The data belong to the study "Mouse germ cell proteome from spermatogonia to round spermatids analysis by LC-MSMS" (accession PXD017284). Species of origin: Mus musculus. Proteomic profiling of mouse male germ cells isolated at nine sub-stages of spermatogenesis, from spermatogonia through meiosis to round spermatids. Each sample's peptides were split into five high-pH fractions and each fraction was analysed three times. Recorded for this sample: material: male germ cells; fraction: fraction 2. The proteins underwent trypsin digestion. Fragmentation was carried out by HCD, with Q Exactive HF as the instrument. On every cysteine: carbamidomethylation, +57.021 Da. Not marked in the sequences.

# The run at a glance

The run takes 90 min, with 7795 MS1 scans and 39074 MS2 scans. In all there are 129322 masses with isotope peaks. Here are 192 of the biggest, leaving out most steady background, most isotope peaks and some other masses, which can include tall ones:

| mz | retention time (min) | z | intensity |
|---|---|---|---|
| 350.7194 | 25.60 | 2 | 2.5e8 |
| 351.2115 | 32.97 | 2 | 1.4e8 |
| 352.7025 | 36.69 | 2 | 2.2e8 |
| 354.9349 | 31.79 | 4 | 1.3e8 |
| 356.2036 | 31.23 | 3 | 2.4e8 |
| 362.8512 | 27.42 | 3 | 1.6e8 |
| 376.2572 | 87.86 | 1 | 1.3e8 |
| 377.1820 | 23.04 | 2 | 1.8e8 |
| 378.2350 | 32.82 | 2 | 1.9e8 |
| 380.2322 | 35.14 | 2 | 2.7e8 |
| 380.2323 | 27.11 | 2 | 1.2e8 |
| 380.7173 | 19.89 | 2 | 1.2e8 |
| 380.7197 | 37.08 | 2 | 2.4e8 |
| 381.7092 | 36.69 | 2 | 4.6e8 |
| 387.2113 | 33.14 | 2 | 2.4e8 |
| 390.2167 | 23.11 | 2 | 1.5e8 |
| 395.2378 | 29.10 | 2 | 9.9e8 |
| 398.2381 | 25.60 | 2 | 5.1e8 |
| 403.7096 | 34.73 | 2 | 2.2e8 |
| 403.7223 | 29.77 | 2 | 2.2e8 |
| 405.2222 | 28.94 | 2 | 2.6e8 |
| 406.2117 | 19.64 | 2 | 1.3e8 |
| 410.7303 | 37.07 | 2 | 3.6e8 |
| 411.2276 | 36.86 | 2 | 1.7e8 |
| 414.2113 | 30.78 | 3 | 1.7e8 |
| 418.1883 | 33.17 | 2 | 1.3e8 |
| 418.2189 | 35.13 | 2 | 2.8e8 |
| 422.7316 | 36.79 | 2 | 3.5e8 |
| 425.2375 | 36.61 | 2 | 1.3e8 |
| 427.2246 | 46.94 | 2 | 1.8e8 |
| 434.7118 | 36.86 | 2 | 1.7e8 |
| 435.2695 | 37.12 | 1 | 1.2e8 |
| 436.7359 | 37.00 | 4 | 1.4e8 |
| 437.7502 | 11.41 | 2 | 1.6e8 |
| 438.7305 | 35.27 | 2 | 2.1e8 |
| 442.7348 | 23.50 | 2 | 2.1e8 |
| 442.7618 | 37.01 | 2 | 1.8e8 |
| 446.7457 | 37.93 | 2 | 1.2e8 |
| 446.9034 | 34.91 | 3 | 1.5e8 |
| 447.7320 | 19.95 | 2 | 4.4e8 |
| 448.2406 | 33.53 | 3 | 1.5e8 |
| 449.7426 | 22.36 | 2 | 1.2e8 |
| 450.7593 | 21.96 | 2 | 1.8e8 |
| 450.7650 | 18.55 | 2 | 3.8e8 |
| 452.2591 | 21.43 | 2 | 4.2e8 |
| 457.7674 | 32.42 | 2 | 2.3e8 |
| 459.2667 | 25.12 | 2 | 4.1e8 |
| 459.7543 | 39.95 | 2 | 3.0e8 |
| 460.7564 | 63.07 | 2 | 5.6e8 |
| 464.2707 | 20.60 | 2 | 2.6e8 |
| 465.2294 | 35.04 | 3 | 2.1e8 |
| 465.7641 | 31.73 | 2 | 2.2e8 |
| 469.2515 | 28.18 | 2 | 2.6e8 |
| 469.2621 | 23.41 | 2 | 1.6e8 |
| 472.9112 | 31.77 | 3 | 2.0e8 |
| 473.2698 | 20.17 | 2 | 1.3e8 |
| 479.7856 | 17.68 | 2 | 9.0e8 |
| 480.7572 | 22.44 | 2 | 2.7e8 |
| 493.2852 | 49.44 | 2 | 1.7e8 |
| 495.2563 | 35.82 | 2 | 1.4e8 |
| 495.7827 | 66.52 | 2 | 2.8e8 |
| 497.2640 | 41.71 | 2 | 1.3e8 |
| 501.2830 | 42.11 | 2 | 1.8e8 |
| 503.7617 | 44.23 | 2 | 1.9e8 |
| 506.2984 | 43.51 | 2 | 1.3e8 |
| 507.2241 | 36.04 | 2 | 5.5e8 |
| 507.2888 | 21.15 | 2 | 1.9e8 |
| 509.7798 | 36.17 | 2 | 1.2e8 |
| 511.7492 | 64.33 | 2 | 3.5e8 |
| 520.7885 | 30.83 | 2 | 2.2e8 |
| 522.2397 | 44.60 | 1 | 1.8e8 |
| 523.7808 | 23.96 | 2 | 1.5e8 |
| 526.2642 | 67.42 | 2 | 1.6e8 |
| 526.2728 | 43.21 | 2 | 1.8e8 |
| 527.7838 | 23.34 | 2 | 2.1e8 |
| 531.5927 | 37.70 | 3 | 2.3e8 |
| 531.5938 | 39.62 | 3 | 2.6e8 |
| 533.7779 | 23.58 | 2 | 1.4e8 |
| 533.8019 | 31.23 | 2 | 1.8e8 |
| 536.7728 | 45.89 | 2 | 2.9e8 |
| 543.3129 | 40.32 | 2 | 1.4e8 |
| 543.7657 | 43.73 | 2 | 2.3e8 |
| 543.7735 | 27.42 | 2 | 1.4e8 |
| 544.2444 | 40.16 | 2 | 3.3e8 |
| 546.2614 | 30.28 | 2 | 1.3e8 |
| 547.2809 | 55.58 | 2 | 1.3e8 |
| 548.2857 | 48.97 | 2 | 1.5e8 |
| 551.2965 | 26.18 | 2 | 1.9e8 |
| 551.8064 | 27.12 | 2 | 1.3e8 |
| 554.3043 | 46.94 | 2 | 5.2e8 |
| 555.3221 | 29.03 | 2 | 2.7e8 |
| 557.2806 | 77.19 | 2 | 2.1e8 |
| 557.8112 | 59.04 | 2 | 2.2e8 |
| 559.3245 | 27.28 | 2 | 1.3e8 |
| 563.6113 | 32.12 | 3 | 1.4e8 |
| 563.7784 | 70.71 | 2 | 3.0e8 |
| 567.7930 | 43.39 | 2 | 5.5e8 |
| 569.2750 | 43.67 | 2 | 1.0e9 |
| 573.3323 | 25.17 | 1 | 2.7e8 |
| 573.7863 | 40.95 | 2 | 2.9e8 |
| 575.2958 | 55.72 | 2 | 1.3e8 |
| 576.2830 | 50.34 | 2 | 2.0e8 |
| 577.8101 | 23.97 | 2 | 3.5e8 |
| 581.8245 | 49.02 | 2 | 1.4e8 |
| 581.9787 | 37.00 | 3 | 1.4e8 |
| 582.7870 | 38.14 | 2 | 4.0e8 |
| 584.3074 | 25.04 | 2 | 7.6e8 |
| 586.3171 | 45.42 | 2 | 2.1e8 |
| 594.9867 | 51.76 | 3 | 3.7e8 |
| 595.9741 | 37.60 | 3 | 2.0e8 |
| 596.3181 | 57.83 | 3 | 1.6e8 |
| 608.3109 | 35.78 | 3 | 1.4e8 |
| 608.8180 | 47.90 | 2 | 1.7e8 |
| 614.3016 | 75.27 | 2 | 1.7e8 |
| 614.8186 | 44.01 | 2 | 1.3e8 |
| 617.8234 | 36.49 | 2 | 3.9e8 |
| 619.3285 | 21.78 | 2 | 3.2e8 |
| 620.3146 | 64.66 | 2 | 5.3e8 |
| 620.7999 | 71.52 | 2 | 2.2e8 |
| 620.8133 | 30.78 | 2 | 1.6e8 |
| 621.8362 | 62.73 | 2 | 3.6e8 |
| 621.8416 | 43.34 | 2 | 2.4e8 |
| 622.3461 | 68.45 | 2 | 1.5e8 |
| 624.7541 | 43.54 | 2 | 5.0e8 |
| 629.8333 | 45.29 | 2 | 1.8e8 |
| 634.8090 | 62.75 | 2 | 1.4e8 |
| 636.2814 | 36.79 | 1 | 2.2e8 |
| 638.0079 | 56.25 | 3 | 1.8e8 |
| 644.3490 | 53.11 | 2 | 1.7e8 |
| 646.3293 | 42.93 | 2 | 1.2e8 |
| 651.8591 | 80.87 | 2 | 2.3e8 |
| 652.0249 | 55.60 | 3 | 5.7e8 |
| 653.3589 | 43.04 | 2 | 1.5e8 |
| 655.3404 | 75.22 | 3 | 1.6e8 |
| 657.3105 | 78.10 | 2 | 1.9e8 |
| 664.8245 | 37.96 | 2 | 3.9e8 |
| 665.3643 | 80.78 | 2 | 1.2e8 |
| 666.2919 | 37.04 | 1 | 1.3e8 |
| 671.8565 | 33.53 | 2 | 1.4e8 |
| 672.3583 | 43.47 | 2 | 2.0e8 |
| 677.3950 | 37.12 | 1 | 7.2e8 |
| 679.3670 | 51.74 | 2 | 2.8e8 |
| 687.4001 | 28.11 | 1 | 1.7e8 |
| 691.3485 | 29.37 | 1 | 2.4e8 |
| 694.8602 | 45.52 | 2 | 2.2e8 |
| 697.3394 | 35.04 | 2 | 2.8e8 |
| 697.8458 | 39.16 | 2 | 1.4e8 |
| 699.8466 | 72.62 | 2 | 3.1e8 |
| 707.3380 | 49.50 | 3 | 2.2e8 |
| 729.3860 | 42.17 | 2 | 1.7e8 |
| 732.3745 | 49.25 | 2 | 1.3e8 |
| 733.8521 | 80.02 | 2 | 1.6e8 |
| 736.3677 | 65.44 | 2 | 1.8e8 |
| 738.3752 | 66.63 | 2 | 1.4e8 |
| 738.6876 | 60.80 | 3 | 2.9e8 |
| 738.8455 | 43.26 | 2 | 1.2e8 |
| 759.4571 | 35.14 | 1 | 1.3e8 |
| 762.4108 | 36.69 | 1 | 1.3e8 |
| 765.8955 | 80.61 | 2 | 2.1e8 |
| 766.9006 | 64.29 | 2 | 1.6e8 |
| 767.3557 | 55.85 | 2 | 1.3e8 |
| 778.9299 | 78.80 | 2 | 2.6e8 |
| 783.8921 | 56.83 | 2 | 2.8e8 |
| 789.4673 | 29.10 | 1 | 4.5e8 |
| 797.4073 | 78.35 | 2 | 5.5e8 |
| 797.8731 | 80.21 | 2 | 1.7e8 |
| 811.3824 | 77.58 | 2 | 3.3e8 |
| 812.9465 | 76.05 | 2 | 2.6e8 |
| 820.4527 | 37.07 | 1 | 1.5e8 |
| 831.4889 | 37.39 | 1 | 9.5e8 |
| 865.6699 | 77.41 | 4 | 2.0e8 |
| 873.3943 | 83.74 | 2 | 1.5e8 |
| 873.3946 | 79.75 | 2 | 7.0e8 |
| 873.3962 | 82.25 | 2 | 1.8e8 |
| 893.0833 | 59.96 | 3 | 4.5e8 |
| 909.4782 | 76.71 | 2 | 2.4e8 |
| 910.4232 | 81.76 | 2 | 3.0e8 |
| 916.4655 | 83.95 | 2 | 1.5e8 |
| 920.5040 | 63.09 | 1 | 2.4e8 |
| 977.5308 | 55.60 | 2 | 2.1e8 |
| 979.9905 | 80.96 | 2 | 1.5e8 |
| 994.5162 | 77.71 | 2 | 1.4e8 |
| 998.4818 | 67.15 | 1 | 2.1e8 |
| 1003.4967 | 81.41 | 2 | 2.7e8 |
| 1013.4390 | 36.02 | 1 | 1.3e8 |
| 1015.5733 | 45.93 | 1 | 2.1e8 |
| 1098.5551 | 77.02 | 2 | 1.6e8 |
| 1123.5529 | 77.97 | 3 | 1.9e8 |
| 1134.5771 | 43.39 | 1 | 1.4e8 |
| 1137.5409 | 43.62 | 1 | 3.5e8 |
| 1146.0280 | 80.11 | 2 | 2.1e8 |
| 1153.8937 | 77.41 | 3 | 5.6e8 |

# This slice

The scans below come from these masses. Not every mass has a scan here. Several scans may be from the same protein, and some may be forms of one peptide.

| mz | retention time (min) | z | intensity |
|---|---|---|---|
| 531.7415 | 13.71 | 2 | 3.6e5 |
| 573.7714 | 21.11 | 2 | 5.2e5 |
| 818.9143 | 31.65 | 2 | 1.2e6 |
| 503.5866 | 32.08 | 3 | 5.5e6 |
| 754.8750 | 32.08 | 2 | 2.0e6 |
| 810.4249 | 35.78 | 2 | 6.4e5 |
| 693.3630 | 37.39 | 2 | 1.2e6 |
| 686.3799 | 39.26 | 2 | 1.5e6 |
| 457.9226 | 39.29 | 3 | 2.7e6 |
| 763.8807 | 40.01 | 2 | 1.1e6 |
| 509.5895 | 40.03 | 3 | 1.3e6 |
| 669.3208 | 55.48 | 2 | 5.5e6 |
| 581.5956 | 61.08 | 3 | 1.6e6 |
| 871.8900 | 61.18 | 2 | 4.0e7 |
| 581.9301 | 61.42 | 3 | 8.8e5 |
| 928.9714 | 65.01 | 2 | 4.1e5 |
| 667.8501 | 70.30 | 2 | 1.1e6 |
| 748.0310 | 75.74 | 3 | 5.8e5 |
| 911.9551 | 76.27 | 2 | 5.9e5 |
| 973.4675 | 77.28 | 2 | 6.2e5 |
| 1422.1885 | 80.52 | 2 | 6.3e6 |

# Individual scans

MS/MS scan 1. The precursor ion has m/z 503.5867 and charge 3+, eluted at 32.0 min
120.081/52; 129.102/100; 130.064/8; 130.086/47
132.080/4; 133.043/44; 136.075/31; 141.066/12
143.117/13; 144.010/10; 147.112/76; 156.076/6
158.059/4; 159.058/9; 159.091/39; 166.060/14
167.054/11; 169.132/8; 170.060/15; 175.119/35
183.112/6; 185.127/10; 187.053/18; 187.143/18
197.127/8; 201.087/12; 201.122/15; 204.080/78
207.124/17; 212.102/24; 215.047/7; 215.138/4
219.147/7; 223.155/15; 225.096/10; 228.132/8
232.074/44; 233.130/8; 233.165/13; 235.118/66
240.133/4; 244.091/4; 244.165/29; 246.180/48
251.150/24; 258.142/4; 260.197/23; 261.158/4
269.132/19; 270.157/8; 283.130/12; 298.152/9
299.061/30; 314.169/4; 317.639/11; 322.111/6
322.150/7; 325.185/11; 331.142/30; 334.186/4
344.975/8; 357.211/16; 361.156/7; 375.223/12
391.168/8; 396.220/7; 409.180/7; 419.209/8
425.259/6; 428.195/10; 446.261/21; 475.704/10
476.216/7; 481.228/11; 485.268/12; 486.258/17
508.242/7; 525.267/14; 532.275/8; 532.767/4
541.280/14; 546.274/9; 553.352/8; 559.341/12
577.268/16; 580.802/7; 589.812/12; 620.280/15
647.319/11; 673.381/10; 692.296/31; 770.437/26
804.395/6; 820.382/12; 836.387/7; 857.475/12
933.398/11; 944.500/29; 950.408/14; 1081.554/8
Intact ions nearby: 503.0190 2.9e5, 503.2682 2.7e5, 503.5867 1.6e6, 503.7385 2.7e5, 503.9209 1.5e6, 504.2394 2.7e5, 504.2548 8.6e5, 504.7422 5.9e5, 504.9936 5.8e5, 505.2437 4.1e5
Ion assignments:
| m/z | ion |
|---|---|
| 129.102 | y1-H2O |
| 130.086 | y1-NH3 |
| 133.043 | a1 |
| 147.112 | y1 |
| 204.080 | a2 |
| 232.074 | b2 |
| 246.180 | y2 |
| 283.130 | b5²⁺ |
| 314.169 | int. LAE |
| 317.639 | b6-H2O²⁺ |
| 322.150 | int. PHS |
| 325.185 | int. PNL |
| 331.142 | b3 |
| 334.186 | int. VPH |
| 357.211 | y3-H2O |
| 361.156 | b7-H2O²⁺ |
| 375.223 | y3 |
| 396.220 | int. PNLA |
| 409.180 | int. PHSS |
| 428.195 | b4 |
| 446.261 | y4 |
| 475.704 | b9²⁺ |
| 525.267 | int. PNLAE |
| 532.275 | y10-H2O²⁺ |
| 532.767 | y10-NH3²⁺ |
| 541.280 | y10²⁺ |
| 559.341 | y5 |
| 580.802 | y11-H2O²⁺ |
| 589.812 | y11²⁺ |
| 620.280 | int. PHSSPN |
| 673.381 | y6 |
| 770.437 | y7 |
| 857.475 | y8 |
| 933.398 | b9-NH3 |
| 944.500 | y9 |
| 950.408 | b9 |
| 1081.554 | y10 |
Top hit: CAVPHSSPNLAEVK
Confidence in the match: secure
Source protein: Protein deacetylase HDAC6 (Hdac6, Q9Z2V5)

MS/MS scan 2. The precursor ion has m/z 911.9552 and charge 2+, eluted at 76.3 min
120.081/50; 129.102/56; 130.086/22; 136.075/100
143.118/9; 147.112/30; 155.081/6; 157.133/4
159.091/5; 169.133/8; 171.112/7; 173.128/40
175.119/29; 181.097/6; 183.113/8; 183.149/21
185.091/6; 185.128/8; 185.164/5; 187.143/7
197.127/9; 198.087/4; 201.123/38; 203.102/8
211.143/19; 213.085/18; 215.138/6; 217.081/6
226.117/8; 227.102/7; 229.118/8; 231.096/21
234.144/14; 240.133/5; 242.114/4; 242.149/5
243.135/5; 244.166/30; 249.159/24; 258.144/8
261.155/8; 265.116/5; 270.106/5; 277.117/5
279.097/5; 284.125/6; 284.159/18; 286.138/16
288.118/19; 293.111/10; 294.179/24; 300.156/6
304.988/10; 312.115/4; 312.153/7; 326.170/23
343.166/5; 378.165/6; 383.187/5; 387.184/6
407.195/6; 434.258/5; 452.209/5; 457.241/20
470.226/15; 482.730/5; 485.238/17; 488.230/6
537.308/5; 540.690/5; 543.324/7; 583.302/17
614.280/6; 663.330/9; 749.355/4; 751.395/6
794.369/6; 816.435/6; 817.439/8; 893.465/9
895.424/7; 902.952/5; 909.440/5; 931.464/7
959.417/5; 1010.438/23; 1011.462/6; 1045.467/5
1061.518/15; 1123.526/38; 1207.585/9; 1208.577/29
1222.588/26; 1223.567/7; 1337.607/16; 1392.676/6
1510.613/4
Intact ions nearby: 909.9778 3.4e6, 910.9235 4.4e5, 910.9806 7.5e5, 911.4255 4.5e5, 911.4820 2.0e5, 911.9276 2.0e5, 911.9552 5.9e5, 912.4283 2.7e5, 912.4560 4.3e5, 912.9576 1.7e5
Ion assignments:
| m/z | ion |
|---|---|
| 129.102 | y1-H2O |
| 130.086 | y1-NH3 |
| 147.112 | y1 |
| 173.128 | a2 |
| 183.113 | b2-H2O |
| 201.123 | b2 |
| 234.144 | y2 |
| 270.106 | int. TEG-H2O |
| 284.159 | b3-H2O |
| 288.118 | int. TEG |
| 300.156 | int. EGL |
| 434.258 | y4 |
| 470.226 | b5-H2O |
| 488.230 | b5 |
| 583.302 | b6-H2O |
| 663.330 | y6 |
| 794.369 | y7 |
| 895.424 | y8 |
| 902.952 | precursor-H2O²⁺ |
| 1010.438 | y9 |
| 1123.526 | y10 |
| 1222.588 | y11 |
| 1392.676 | y13 |
Top hit: SLTEGLVLDTMNDSLSK
Confidence in the match: secure
Source protein: Forkhead box protein M1 (Foxm1, O08696)

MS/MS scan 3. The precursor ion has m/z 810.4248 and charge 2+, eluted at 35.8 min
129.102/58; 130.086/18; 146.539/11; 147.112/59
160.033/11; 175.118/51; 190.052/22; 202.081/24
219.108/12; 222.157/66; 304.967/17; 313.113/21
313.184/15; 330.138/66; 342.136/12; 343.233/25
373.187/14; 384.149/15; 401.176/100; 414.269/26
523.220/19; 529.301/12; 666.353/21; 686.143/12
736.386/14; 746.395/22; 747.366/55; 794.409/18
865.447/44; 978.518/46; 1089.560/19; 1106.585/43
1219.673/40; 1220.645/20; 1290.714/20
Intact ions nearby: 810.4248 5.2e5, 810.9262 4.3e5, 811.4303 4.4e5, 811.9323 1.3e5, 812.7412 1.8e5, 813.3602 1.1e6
Ion assignments:
| m/z | ion |
|---|---|
| 129.102 | y1-H2O |
| 130.086 | y1-NH3 |
| 147.112 | y1 |
| 202.081 | b2 |
| 313.113 | b3-NH3 |
| 313.184 | int. QAI |
| 330.138 | b3 |
| 343.233 | y3 |
| 384.149 | b4-NH3 |
| 401.176 | b4 |
| 414.269 | y4 |
| 529.301 | y5 |
| 666.353 | y6 |
| 794.409 | y7 |
| 865.447 | y8 |
| 978.518 | y9 |
| 1089.560 | y10-NH3 |
| 1106.585 | y10 |
| 1219.673 | y11 |
| 1290.714 | y12 |
Top hit: SNQAIQIAQHDAPVK
Confidence in the match: secure
Source protein: mRNA export factor (Rae1, Q8C570)

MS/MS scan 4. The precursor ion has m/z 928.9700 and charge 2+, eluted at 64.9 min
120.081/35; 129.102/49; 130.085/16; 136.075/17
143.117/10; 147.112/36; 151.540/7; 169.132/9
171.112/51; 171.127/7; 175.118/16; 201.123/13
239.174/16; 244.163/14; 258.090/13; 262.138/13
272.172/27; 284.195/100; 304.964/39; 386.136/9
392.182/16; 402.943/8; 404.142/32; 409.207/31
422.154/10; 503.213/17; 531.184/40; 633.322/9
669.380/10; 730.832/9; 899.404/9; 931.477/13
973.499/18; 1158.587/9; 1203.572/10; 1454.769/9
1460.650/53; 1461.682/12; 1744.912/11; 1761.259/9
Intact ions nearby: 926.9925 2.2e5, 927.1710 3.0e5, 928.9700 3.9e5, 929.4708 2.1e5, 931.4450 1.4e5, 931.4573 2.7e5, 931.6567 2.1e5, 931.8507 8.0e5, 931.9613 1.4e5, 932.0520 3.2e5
Ion assignments:
| m/z | ion |
|---|---|
| 129.102 | y1-H2O |
| 130.085 | y1-NH3 |
| 143.117 | a2 |
| 147.112 | y1 |
| 171.112 | b2 |
| 284.195 | b3 |
| 531.184 | int. PCSAD |
| 633.322 | y6 |
| 730.832 | y14²⁺ |
| 1203.572 | y12 |
| 1460.650 | y14 |
Top hit: GLLLPCSADPSLAQEASK
Confidence in the match: favoured
Source protein: Separin (Espl1, P60330), if the peptide is right

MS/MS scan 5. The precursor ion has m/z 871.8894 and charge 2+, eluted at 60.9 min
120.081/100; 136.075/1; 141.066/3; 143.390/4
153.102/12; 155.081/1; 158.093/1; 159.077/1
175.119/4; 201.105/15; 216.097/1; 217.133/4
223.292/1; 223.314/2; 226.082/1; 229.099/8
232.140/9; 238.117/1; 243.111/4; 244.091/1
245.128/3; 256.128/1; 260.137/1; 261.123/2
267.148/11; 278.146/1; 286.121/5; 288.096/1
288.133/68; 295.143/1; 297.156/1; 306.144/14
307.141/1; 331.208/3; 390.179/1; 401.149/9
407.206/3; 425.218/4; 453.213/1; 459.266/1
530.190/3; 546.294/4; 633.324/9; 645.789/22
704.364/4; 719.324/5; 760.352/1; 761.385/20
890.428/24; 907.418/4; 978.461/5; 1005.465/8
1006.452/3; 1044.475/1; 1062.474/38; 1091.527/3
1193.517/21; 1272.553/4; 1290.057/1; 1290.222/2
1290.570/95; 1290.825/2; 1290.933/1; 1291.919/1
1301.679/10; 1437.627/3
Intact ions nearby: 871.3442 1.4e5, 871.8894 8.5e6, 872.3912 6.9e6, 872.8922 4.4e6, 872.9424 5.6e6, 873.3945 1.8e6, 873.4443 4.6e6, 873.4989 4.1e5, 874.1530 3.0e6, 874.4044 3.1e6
Ion assignments:
| m/z | ion |
|---|---|
| 120.081 | immonium F |
| 141.066 | b2-H2O |
| 158.093 | y1-NH3 |
| 159.077 | b2 |
| 175.119 | y1 |
| 201.105 | int. PM-CO |
| 216.097 | int. SQ |
| 217.133 | int. FP-CO |
| 229.099 | int. PM |
| 232.140 | y2 |
| 245.128 | int. FP |
| 267.148 | int. FF-CO |
| 278.146 | a3 |
| 286.121 | int. PMG |
| 288.133 | b3-H2O |
| 295.143 | int. FF |
| 306.144 | b3 |
| 331.208 | y3 |
| 401.149 | int. PMGD |
| 425.218 | a4 |
| 453.213 | b4 |
| 459.266 | y4 |
| 530.190 | int. PMGDE |
| 546.294 | y5 |
| 633.324 | y6 |
| 645.789 | y13²⁺ |
| 704.364 | y7 |
| 719.324 | y14²⁺ |
| 761.385 | y8 |
| 890.428 | y9 |
| 1005.465 | y10 |
| 1044.475 | y11-H2O |
| 1062.474 | y11 |
| 1193.517 | y12 |
| 1272.553 | y13-H2O |
| 1290.570 | y13 |
| 1437.627 | y14 |
Top hit: GTFFPMGDEGASSQVGR
Confidence in the match: secure
Source protein: Protein deacetylase HDAC6 (Hdac6, Q9Z2V5)

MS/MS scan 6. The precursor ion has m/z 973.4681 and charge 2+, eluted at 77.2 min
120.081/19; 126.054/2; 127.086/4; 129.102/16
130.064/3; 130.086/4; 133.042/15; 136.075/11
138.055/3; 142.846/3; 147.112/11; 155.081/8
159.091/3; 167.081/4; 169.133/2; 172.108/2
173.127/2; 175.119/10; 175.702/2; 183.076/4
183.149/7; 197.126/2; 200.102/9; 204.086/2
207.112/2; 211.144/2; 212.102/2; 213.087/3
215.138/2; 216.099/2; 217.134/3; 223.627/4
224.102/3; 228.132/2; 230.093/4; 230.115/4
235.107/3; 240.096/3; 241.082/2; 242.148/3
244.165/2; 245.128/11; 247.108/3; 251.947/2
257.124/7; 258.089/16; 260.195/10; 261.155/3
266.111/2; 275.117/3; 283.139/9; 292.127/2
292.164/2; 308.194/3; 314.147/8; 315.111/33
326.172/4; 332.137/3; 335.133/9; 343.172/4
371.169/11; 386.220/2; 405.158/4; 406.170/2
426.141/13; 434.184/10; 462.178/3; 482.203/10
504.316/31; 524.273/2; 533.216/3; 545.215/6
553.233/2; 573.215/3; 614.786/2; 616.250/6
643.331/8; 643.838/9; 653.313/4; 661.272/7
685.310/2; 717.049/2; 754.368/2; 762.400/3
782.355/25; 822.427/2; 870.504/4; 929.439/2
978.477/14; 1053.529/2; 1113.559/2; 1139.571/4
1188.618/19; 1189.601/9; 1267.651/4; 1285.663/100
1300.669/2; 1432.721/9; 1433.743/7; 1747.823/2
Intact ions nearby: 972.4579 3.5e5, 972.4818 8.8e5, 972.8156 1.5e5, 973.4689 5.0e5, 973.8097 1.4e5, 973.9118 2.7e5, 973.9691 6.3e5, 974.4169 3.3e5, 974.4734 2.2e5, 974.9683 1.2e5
Ion assignments:
| m/z | ion |
|---|---|
| 120.081 | immonium F |
| 129.102 | y1-H2O |
| 130.086 | y1-NH3 |
| 133.042 | immonium C(cam) |
| 147.112 | y1 |
| 172.108 | a2 |
| 183.076 | b2-NH3 |
| 200.102 | b2 |
| 240.096 | b3-NH3 |
| 257.124 | b3 |
| 260.195 | y2 |
| 283.139 | int. QGP |
| 308.194 | int. PPL |
| 315.111 | int. GPC |
| 405.158 | int. PCF |
| 462.178 | int. GPCF |
| 504.316 | y4 |
| 524.273 | int. PPLSE |
| 643.331 | y11²⁺ |
| 643.838 | y11²⁺ isotope |
| 653.313 | int. PPLSEE |
| 661.272 | b6 |
| 762.400 | y6 |
| 929.439 | y16-NH3²⁺ |
| 978.477 | y8 |
| 1188.618 | y10 |
| 1267.651 | y11-H2O |
| 1285.663 | y11 |
| 1432.721 | y12 |
Top hit: AQGPCFPPLSEEEPFLK
Confidence in the match: secure
Source protein: Separin (Espl1, P60330)

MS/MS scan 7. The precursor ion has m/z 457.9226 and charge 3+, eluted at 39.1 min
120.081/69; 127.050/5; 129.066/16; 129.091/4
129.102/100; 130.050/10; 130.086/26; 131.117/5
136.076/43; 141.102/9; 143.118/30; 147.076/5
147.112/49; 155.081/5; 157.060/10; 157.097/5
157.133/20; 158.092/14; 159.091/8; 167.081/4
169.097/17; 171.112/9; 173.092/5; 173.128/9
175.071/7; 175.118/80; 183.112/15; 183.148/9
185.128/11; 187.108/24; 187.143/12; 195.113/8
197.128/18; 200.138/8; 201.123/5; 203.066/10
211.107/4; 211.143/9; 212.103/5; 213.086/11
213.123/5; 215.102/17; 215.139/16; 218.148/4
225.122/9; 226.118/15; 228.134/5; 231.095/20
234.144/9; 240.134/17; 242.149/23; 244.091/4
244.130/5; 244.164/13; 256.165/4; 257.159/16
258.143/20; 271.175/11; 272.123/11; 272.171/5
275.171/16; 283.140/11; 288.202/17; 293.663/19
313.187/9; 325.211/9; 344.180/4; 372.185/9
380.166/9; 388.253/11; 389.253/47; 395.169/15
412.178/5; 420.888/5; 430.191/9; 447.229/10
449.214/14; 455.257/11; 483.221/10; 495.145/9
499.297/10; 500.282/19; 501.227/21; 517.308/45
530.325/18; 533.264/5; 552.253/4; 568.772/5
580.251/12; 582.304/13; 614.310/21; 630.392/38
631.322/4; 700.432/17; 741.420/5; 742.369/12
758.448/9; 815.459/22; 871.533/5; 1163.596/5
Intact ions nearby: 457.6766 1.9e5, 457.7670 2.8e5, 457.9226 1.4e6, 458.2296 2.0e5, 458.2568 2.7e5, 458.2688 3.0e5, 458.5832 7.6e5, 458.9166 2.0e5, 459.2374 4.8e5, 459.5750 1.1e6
Ion assignments:
| m/z | ion |
|---|---|
| 129.066 | b2 |
| 158.092 | y1-NH3 |
| 175.118 | y1 |
| 244.091 | b3 |
| 271.175 | y2-NH3 |
| 288.202 | y2 |
| 372.185 | b4 |
| 389.253 | y3 |
| 430.191 | int. GDKE |
| 483.221 | b5-H2O |
| 499.297 | y4-H2O |
| 500.282 | y4-NH3 |
| 501.227 | b5 |
| 517.308 | y4 |
| 614.310 | b6 |
| 630.392 | y5 |
| 741.420 | y6-NH3 |
| 742.369 | b7 |
| 758.448 | y6 |
| 871.533 | y7 |
Top hit: AGDKELQLQTLR
Confidence in the match: secure
Source protein: Separin (Espl1, P60330)

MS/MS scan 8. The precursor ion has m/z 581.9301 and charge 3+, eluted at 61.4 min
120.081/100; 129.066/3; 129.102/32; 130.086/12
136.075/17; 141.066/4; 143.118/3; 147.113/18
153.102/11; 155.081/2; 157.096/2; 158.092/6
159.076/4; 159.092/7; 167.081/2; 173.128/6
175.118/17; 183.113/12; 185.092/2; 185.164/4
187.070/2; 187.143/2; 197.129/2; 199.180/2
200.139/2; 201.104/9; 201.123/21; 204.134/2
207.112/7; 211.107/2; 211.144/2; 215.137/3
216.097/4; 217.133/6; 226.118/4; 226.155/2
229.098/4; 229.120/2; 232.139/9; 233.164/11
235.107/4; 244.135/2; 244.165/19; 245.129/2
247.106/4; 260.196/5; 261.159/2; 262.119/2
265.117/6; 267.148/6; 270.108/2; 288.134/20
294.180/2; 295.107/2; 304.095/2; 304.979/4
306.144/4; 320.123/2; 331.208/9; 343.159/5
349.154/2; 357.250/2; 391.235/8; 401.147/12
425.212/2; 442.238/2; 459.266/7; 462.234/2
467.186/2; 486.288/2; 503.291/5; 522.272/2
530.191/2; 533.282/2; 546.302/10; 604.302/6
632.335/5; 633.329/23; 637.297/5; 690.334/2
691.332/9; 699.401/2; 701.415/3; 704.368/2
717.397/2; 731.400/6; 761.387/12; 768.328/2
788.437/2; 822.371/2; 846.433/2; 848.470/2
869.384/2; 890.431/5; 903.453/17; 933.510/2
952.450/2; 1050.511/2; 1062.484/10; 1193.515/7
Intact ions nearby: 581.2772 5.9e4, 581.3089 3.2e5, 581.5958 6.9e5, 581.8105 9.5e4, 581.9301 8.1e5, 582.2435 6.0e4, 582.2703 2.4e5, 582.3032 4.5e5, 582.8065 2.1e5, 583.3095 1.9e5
Ion assignments:
| m/z | ion |
|---|---|
| 120.081 | immonium F |
| 141.066 | b2-H2O |
| 158.092 | y1-NH3 |
| 159.076 | b2 |
| 175.118 | y1 |
| 216.097 | int. GAS |
| 232.139 | y2 |
| 288.134 | b3-H2O |
| 304.095 | int. MGD |
| 306.144 | b3 |
| 331.208 | y3 |
| 401.147 | int. PMGD |
| 442.238 | y4-NH3 |
| 459.266 | y4 |
| 530.191 | int. PMGDE |
| 546.302 | y5 |
| 633.329 | y6 |
| 704.368 | y7 |
| 761.387 | y8 |
| 890.431 | y9 |
| 1062.484 | y11 |
| 1193.515 | y12 |
Top hit: GTFFPMGDEGASSQVGR as its M+1 isotope
Confidence in the match: secure
Source protein: Protein deacetylase HDAC6 (Hdac6, Q9Z2V5)

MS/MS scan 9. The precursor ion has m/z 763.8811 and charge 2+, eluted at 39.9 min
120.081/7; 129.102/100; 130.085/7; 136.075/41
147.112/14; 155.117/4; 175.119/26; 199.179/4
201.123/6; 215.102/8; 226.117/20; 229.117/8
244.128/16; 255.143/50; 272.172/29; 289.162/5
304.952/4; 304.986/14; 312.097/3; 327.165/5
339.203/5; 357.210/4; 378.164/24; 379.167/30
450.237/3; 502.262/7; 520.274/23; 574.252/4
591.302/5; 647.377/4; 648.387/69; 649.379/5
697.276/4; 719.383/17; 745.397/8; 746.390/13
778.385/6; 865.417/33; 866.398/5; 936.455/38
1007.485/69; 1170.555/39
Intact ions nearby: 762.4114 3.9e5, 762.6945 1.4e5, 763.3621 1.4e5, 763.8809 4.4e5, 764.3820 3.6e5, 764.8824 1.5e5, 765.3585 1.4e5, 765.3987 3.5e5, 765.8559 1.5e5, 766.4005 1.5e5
Ion assignments:
| m/z | ion |
|---|---|
| 120.081 | immonium F |
| 136.075 | immonium Y |
| 175.119 | y1 |
| 201.123 | a2 |
| 229.117 | b2 |
| 244.128 | int. DK |
| 289.162 | y2 |
| 339.203 | b3-H2O |
| 357.210 | b3 |
| 502.262 | b4-H2O |
| 520.274 | b4 |
| 778.385 | y6 |
| 865.417 | y7 |
| 936.455 | y8 |
| 1007.485 | y9 |
| 1170.555 | y10 |
Top hit: LDKYAASENVFNR
Confidence in the match: secure
Source protein: Serine/threonine-protein phosphatase 4 regulatory subunit 1 (Ppp4r1, Q8K2V1)

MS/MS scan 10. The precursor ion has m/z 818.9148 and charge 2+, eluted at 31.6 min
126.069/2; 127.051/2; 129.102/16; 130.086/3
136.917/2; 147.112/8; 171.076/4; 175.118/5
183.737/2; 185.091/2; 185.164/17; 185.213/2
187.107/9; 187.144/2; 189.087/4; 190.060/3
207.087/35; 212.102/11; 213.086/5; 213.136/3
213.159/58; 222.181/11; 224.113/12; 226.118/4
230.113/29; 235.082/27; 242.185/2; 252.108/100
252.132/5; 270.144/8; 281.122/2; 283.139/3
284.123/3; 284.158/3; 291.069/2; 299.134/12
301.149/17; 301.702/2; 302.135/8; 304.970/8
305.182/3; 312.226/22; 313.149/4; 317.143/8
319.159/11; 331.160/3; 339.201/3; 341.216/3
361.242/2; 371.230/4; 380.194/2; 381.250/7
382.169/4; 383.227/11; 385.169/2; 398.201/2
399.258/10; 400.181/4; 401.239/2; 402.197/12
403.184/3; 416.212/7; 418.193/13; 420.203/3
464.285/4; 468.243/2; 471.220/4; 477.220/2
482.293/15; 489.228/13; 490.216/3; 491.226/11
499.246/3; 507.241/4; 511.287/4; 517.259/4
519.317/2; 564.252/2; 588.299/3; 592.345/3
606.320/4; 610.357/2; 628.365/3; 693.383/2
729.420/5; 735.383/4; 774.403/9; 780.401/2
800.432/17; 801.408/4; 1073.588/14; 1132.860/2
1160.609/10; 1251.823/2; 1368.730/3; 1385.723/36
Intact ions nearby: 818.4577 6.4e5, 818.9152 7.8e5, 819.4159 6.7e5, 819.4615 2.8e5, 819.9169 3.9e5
Ion assignments:
| m/z | ion |
|---|---|
| 129.102 | y1-H2O |
| 130.086 | y1-NH3 |
| 147.112 | y1 |
| 224.113 | a2 |
| 235.082 | b2-NH3 |
| 242.185 | y2-H2O |
| 252.108 | b2 |
| 313.149 | int. PQS |
| 339.201 | int. PLQ |
| 361.242 | y3 |
| 468.243 | int. PLQE |
| 477.220 | b4 |
| 507.241 | b9-H2O²⁺ |
| 519.317 | y5 |
| 564.252 | b5 |
| 735.383 | y7 |
| 1073.588 | y10 |
| 1160.609 | y11 |
| 1385.723 | y13 |
Top hit: HNPQSPLQESSATLK
Confidence in the match: secure
Source protein: Protein deacetylase HDAC6 (Hdac6, Q9Z2V5)

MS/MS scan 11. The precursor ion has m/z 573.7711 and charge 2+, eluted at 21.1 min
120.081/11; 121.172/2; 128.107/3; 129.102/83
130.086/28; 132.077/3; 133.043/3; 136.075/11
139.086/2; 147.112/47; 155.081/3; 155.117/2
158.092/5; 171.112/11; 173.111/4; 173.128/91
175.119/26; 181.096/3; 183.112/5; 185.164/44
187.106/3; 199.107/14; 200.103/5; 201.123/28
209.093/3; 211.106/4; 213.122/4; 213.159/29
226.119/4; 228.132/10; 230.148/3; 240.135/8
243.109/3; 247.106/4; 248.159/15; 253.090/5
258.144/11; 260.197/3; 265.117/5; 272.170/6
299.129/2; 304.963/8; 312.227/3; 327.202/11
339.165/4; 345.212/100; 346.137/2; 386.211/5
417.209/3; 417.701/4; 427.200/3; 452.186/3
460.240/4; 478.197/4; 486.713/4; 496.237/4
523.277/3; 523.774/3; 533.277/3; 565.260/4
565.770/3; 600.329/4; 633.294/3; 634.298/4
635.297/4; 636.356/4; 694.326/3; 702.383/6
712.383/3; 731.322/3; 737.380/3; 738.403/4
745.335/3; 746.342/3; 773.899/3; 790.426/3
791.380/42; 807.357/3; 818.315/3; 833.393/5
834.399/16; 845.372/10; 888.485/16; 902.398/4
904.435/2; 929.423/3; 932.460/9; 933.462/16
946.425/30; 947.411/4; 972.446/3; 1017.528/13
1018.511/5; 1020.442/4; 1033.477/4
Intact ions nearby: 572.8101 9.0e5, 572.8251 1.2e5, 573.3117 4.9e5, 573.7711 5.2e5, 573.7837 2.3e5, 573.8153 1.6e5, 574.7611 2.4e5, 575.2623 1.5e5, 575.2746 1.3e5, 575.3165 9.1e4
Ion assignments: -
Top hit: none found

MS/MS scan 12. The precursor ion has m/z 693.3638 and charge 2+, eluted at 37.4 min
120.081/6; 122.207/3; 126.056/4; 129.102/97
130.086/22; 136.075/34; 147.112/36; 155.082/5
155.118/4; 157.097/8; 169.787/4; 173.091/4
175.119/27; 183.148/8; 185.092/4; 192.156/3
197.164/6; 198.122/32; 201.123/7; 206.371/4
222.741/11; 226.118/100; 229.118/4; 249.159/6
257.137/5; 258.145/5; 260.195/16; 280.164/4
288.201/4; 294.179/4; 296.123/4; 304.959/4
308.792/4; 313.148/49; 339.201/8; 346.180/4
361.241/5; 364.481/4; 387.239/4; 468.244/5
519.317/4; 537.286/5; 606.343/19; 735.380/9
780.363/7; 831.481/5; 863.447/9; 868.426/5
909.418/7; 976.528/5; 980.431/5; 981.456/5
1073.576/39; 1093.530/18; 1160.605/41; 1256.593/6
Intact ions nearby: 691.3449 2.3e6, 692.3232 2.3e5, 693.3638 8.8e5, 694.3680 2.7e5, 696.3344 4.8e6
Compared with scan 10, this peptide measures about 251.10 Da lighter. The peaks in common include scan 10's y1, y3, y5, y7, y10 and y11. Moved by the same mass: scan 10's b4 to 226.118 (b2 here), b5 to 313.148 (b3 here).
Ion assignments:
| m/z | ion |
|---|---|
| 129.102 | y1-H2O |
| 130.086 | y1-NH3 |
| 147.112 | y1 |
| 155.082 | int. AT-H2O |
| 157.097 | int. SP-CO |
| 173.091 | int. AT |
| 185.092 | int. SP |
| 198.122 | a2 |
| 226.118 | b2 |
| 260.195 | y2 |
| 296.123 | b3-NH3 |
| 313.148 | b3 |
| 339.201 | int. PLQ |
| 361.241 | y3 |
| 468.244 | int. PLQE |
| 519.317 | y5 |
| 537.286 | y10²⁺ |
| 606.343 | y6 |
| 735.380 | y7 |
| 863.447 | y8 |
| 976.528 | y9 |
| 1073.576 | y10 |
| 1160.605 | y11 |
Top hit: PQSPLQESSATLK
Confidence in the match: secure
Source protein: Protein deacetylase HDAC6 (Hdac6, Q9Z2V5)

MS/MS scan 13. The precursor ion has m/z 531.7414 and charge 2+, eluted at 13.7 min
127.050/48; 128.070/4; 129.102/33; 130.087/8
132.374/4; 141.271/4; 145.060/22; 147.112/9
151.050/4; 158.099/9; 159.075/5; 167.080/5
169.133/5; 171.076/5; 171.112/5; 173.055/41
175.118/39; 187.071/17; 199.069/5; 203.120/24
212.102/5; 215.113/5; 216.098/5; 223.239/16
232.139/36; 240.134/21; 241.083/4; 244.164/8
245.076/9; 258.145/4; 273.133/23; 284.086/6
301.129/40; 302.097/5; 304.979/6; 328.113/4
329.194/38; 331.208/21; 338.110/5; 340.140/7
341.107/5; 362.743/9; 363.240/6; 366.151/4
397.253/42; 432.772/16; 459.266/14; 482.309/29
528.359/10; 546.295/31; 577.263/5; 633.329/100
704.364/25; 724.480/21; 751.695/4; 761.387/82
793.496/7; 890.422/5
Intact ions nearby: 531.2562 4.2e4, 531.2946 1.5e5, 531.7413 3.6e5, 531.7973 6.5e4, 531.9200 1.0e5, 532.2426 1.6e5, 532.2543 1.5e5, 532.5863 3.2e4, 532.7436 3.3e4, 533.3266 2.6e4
Relative to scan 5, this peptide measures about 680.30 Da lighter. The peaks in common include scan 5's y2, y3, y4, y5, y6, y7, y8 and y9.
Ion assignments:
| m/z | ion |
|---|---|
| 145.060 | a2 |
| 159.075 | int. AS |
| 173.055 | b2 |
| 175.118 | y1 |
| 187.071 | int. EG |
| 215.113 | y2-NH3 |
| 216.098 | int. SQ |
| 232.139 | y2 |
| 245.076 | int. DE |
| 284.086 | b3-H2O |
| 302.097 | b3 |
| 331.208 | y3 |
| 341.107 | b4-H2O |
| 459.266 | y4 |
| 546.295 | y5 |
| 633.329 | y6 |
| 704.364 | y7 |
| 761.387 | y8 |
| 890.422 | y9 |
Top hit: GDEGASSQVGR
Confidence in the match: secure
Source protein: Protein deacetylase HDAC6 (Hdac6, Q9Z2V5)

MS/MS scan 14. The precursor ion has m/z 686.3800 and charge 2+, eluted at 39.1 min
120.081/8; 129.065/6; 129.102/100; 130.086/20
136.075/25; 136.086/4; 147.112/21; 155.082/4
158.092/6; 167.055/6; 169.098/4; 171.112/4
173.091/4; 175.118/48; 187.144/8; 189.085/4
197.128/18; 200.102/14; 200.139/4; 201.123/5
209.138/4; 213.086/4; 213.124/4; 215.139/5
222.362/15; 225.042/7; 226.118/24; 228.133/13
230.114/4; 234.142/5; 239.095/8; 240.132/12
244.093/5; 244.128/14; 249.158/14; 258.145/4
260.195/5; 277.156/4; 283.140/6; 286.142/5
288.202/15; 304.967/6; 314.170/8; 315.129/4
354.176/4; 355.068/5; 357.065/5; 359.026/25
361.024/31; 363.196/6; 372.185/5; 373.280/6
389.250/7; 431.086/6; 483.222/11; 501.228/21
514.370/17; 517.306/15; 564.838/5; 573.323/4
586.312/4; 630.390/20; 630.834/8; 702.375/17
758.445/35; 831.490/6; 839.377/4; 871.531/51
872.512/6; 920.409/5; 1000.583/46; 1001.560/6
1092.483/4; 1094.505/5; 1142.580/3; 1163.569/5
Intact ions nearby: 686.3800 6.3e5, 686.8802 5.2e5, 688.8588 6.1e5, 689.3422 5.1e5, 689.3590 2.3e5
Same neutral mass as scan 7, at another charge and at about the same time. The peaks in common include scan 7's b5, y1, y2, y3, y4, y5, y6 and y7.
Ion assignments:
| m/z | ion |
|---|---|
| 129.065 | b2 |
| 158.092 | y1-NH3 |
| 175.118 | y1 |
| 244.093 | b3 |
| 288.202 | y2 |
| 354.176 | b4-H2O |
| 372.185 | b4 |
| 389.250 | y3 |
| 483.222 | b5-H2O |
| 501.228 | b5 |
| 517.306 | y4 |
| 564.838 | y9²⁺ |
| 630.390 | y5 |
| 758.445 | y6 |
| 871.531 | y7 |
| 1000.583 | y8 |
Top hit: AGDKELQLQTLR
Confidence in the match: secure
Source protein: Separin (Espl1, P60330)

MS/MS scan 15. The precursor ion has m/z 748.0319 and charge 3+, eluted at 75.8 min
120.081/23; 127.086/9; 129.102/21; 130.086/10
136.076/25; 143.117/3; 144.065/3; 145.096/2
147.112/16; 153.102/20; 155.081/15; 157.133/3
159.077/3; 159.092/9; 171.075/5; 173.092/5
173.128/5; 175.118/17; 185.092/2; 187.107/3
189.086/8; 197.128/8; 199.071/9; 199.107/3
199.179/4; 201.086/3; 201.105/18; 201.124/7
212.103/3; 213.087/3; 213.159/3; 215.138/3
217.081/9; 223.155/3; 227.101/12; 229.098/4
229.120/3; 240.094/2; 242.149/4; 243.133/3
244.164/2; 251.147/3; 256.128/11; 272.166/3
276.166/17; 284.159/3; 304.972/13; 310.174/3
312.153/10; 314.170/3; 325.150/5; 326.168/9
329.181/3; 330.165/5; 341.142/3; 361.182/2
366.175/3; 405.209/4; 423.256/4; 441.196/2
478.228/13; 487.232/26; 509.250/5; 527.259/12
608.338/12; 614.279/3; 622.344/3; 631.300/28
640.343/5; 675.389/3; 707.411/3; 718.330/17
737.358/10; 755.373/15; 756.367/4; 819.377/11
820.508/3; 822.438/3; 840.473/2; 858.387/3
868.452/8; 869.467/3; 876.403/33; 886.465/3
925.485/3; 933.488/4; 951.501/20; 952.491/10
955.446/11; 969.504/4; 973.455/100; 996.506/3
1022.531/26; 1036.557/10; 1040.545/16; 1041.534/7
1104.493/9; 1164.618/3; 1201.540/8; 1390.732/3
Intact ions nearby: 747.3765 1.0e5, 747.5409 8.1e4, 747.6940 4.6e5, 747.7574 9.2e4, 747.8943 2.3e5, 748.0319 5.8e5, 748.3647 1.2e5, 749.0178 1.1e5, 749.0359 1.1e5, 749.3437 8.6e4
Ion assignments:
| m/z | ion |
|---|---|
| 120.081 | immonium F |
| 127.086 | int. PG-CO |
| 145.096 | int. TA-CO |
| 155.081 | int. PG |
| 159.077 | int. GT |
| 171.075 | int. TS-H2O |
| 173.092 | int. TA |
| 175.118 | y1 |
| 185.092 | int. SP |
| 189.086 | int. TS |
| 197.128 | int. LT-H2O |
| 199.107 | int. PE-CO |
| 201.105 | int. PM-CO |
| 215.138 | int. LT |
| 223.155 | int. LH-CO |
| 227.101 | int. PE |
| 229.098 | int. PM |
| 251.147 | int. LH |
| 256.128 | int. PGT |
| 276.166 | y2 |
| 312.153 | int. DLT-H2O |
| 330.165 | int. DLT |
| 366.175 | int. HLD |
| 405.209 | y3 |
| 478.228 | y9-H2O²⁺ |
| 487.232 | y9²⁺ |
| 509.250 | b4-H2O |
| 527.259 | b4 |
| 614.279 | y5-NH3 |
| 631.300 | y5 |
| 640.343 | b5 |
| 718.330 | y6 |
| 737.358 | b6-H2O |
| 755.373 | b6 |
| 819.377 | y7 |
| 858.387 | y8-H2O |
| 868.452 | b7 |
| 876.403 | y8 |
| 951.501 | b8-H2O |
| 955.446 | y9-H2O |
| 969.504 | b8 |
| 973.455 | y9 |
| 1022.531 | b9-H2O |
| 1040.545 | b9 |
| 1104.493 | y10 |
| 1201.540 | y11 |
Top hit: EFLHLDLTAPMPGTSPEETR as its M+1 isotope
Confidence in the match: secure
Source protein: Pleckstrin homology domain-containing family G member 5 (Plekhg5, Q66T02)

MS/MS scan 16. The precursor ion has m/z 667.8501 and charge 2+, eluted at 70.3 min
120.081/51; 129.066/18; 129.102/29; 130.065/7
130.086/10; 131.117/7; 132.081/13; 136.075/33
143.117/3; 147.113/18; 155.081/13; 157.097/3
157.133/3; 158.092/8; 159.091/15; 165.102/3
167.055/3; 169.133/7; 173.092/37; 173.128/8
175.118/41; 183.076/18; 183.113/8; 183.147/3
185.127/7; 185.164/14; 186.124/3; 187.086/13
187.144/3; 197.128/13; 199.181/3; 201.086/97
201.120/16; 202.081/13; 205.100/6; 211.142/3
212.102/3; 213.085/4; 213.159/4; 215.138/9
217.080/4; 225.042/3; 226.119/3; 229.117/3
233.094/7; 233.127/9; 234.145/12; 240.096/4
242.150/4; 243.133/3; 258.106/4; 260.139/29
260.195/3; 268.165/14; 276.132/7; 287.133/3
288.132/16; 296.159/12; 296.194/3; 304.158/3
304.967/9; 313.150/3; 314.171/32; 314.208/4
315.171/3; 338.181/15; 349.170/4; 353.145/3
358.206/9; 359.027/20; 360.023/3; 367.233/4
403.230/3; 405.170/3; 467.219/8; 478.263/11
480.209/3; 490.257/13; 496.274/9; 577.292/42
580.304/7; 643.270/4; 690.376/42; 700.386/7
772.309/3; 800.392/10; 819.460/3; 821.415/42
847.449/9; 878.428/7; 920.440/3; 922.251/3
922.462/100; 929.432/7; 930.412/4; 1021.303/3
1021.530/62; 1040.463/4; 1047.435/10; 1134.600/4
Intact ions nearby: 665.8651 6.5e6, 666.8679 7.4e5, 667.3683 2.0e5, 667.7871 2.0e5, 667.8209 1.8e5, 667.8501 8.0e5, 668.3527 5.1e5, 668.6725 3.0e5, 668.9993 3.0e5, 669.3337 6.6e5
Ion assignments:
| m/z | ion |
|---|---|
| 157.133 | int. AI-CO |
| 158.092 | y1-NH3 |
| 173.092 | a2 |
| 175.118 | y1 |
| 183.076 | b2-H2O |
| 185.127 | int. AI |
| 185.164 | int. IV-CO |
| 201.086 | b2 |
| 205.100 | int. TM-CO |
| 213.159 | int. IV |
| 229.117 | int. VE |
| 233.094 | int. TM |
| 287.133 | y2-NH3 |
| 296.159 | b3-H2O |
| 296.194 | int. IVT-H2O |
| 304.158 | y2 |
| 314.171 | b3 |
| 314.208 | int. IVT |
| 403.230 | y3 |
| 490.257 | y4 |
| 496.274 | b5-H2O |
| 577.292 | y5 |
| 690.376 | y6 |
| 821.415 | y7 |
| 922.462 | y8 |
| 1021.530 | y9 |
Top hit: EAIVTMISSVER
Confidence in the match: secure
Source protein: Pleckstrin homology domain-containing family G member 5 (Plekhg5, Q66T02)
Likely also present: KLISEEFVQEGYLEYR, 3+, precursor 668.34. Ions: y2 338.181, y3 467.219, y4 580.304, b6 700.386, y6 800.392, b7 847.449, y7 929.432

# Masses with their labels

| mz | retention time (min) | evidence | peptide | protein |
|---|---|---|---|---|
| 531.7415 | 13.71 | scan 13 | GDEGASSQVGR | Hdac6 |
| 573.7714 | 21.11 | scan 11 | unassigned | - |
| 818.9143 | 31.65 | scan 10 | HNPQSPLQESSATLK | Hdac6 |
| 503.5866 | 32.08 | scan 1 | CAVPHSSPNLAEVK | Hdac6 |
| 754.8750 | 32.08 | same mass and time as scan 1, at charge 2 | CAVPHSSPNLAEVK | Hdac6 |
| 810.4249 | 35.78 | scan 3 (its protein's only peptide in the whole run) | SNQAIQIAQHDAPVK | Rae1 (rests on one peptide) |
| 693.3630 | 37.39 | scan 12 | PQSPLQESSATLK | Hdac6 |
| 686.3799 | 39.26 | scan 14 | AGDKELQLQTLR | Espl1 |
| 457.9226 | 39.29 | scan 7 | AGDKELQLQTLR | Espl1 |
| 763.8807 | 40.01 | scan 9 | LDKYAASENVFNR | Ppp4r1 |
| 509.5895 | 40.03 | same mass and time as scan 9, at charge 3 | LDKYAASENVFNR | Ppp4r1 |
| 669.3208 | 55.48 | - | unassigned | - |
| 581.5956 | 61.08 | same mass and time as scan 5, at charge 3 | GTFFPMGDEGASSQVGR | Hdac6 |
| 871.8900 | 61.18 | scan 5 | GTFFPMGDEGASSQVGR | Hdac6 |
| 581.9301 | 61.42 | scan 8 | GTFFPMGDEGASSQVGR as its M+1 isotope | Hdac6 |
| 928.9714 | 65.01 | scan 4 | GLLLPCSADPSLAQEASK (uncertain) | Espl1, if the peptide is right |
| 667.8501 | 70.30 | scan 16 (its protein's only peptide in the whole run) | EAIVTMISSVER | Plekhg5 (rests on one peptide) |
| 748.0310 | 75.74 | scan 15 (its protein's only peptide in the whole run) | EFLHLDLTAPMPGTSPEETR as its M+1 isotope | Plekhg5 (rests on one peptide) |
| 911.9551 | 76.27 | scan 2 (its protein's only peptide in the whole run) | SLTEGLVLDTMNDSLSK | Foxm1 (rests on one peptide) |
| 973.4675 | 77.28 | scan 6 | AQGPCFPPLSEEEPFLK | Espl1 |
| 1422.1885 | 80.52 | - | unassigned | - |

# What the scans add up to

- Scans 1, 5, 8, 10, 12 and 13: 5 peptides of Protein deacetylase HDAC6 (Hdac6, Q9Z2V5). These scans cover residues 17-31, 37-50 and 676-692 of its 1149 residues.
- Scans 6, 7 and 14: 2 peptides of Separin (Espl1, P60330). These scans cover residues 554-565 and 1081-1097 of its 2118 residues. Scan 4 may belong here too.
- Scans 15 and 16: 2 peptides of Pleckstrin homology domain-containing family G member 5 (Plekhg5, Q66T02). These scans cover residues 579-590 and 634-653 of its 1073 residues.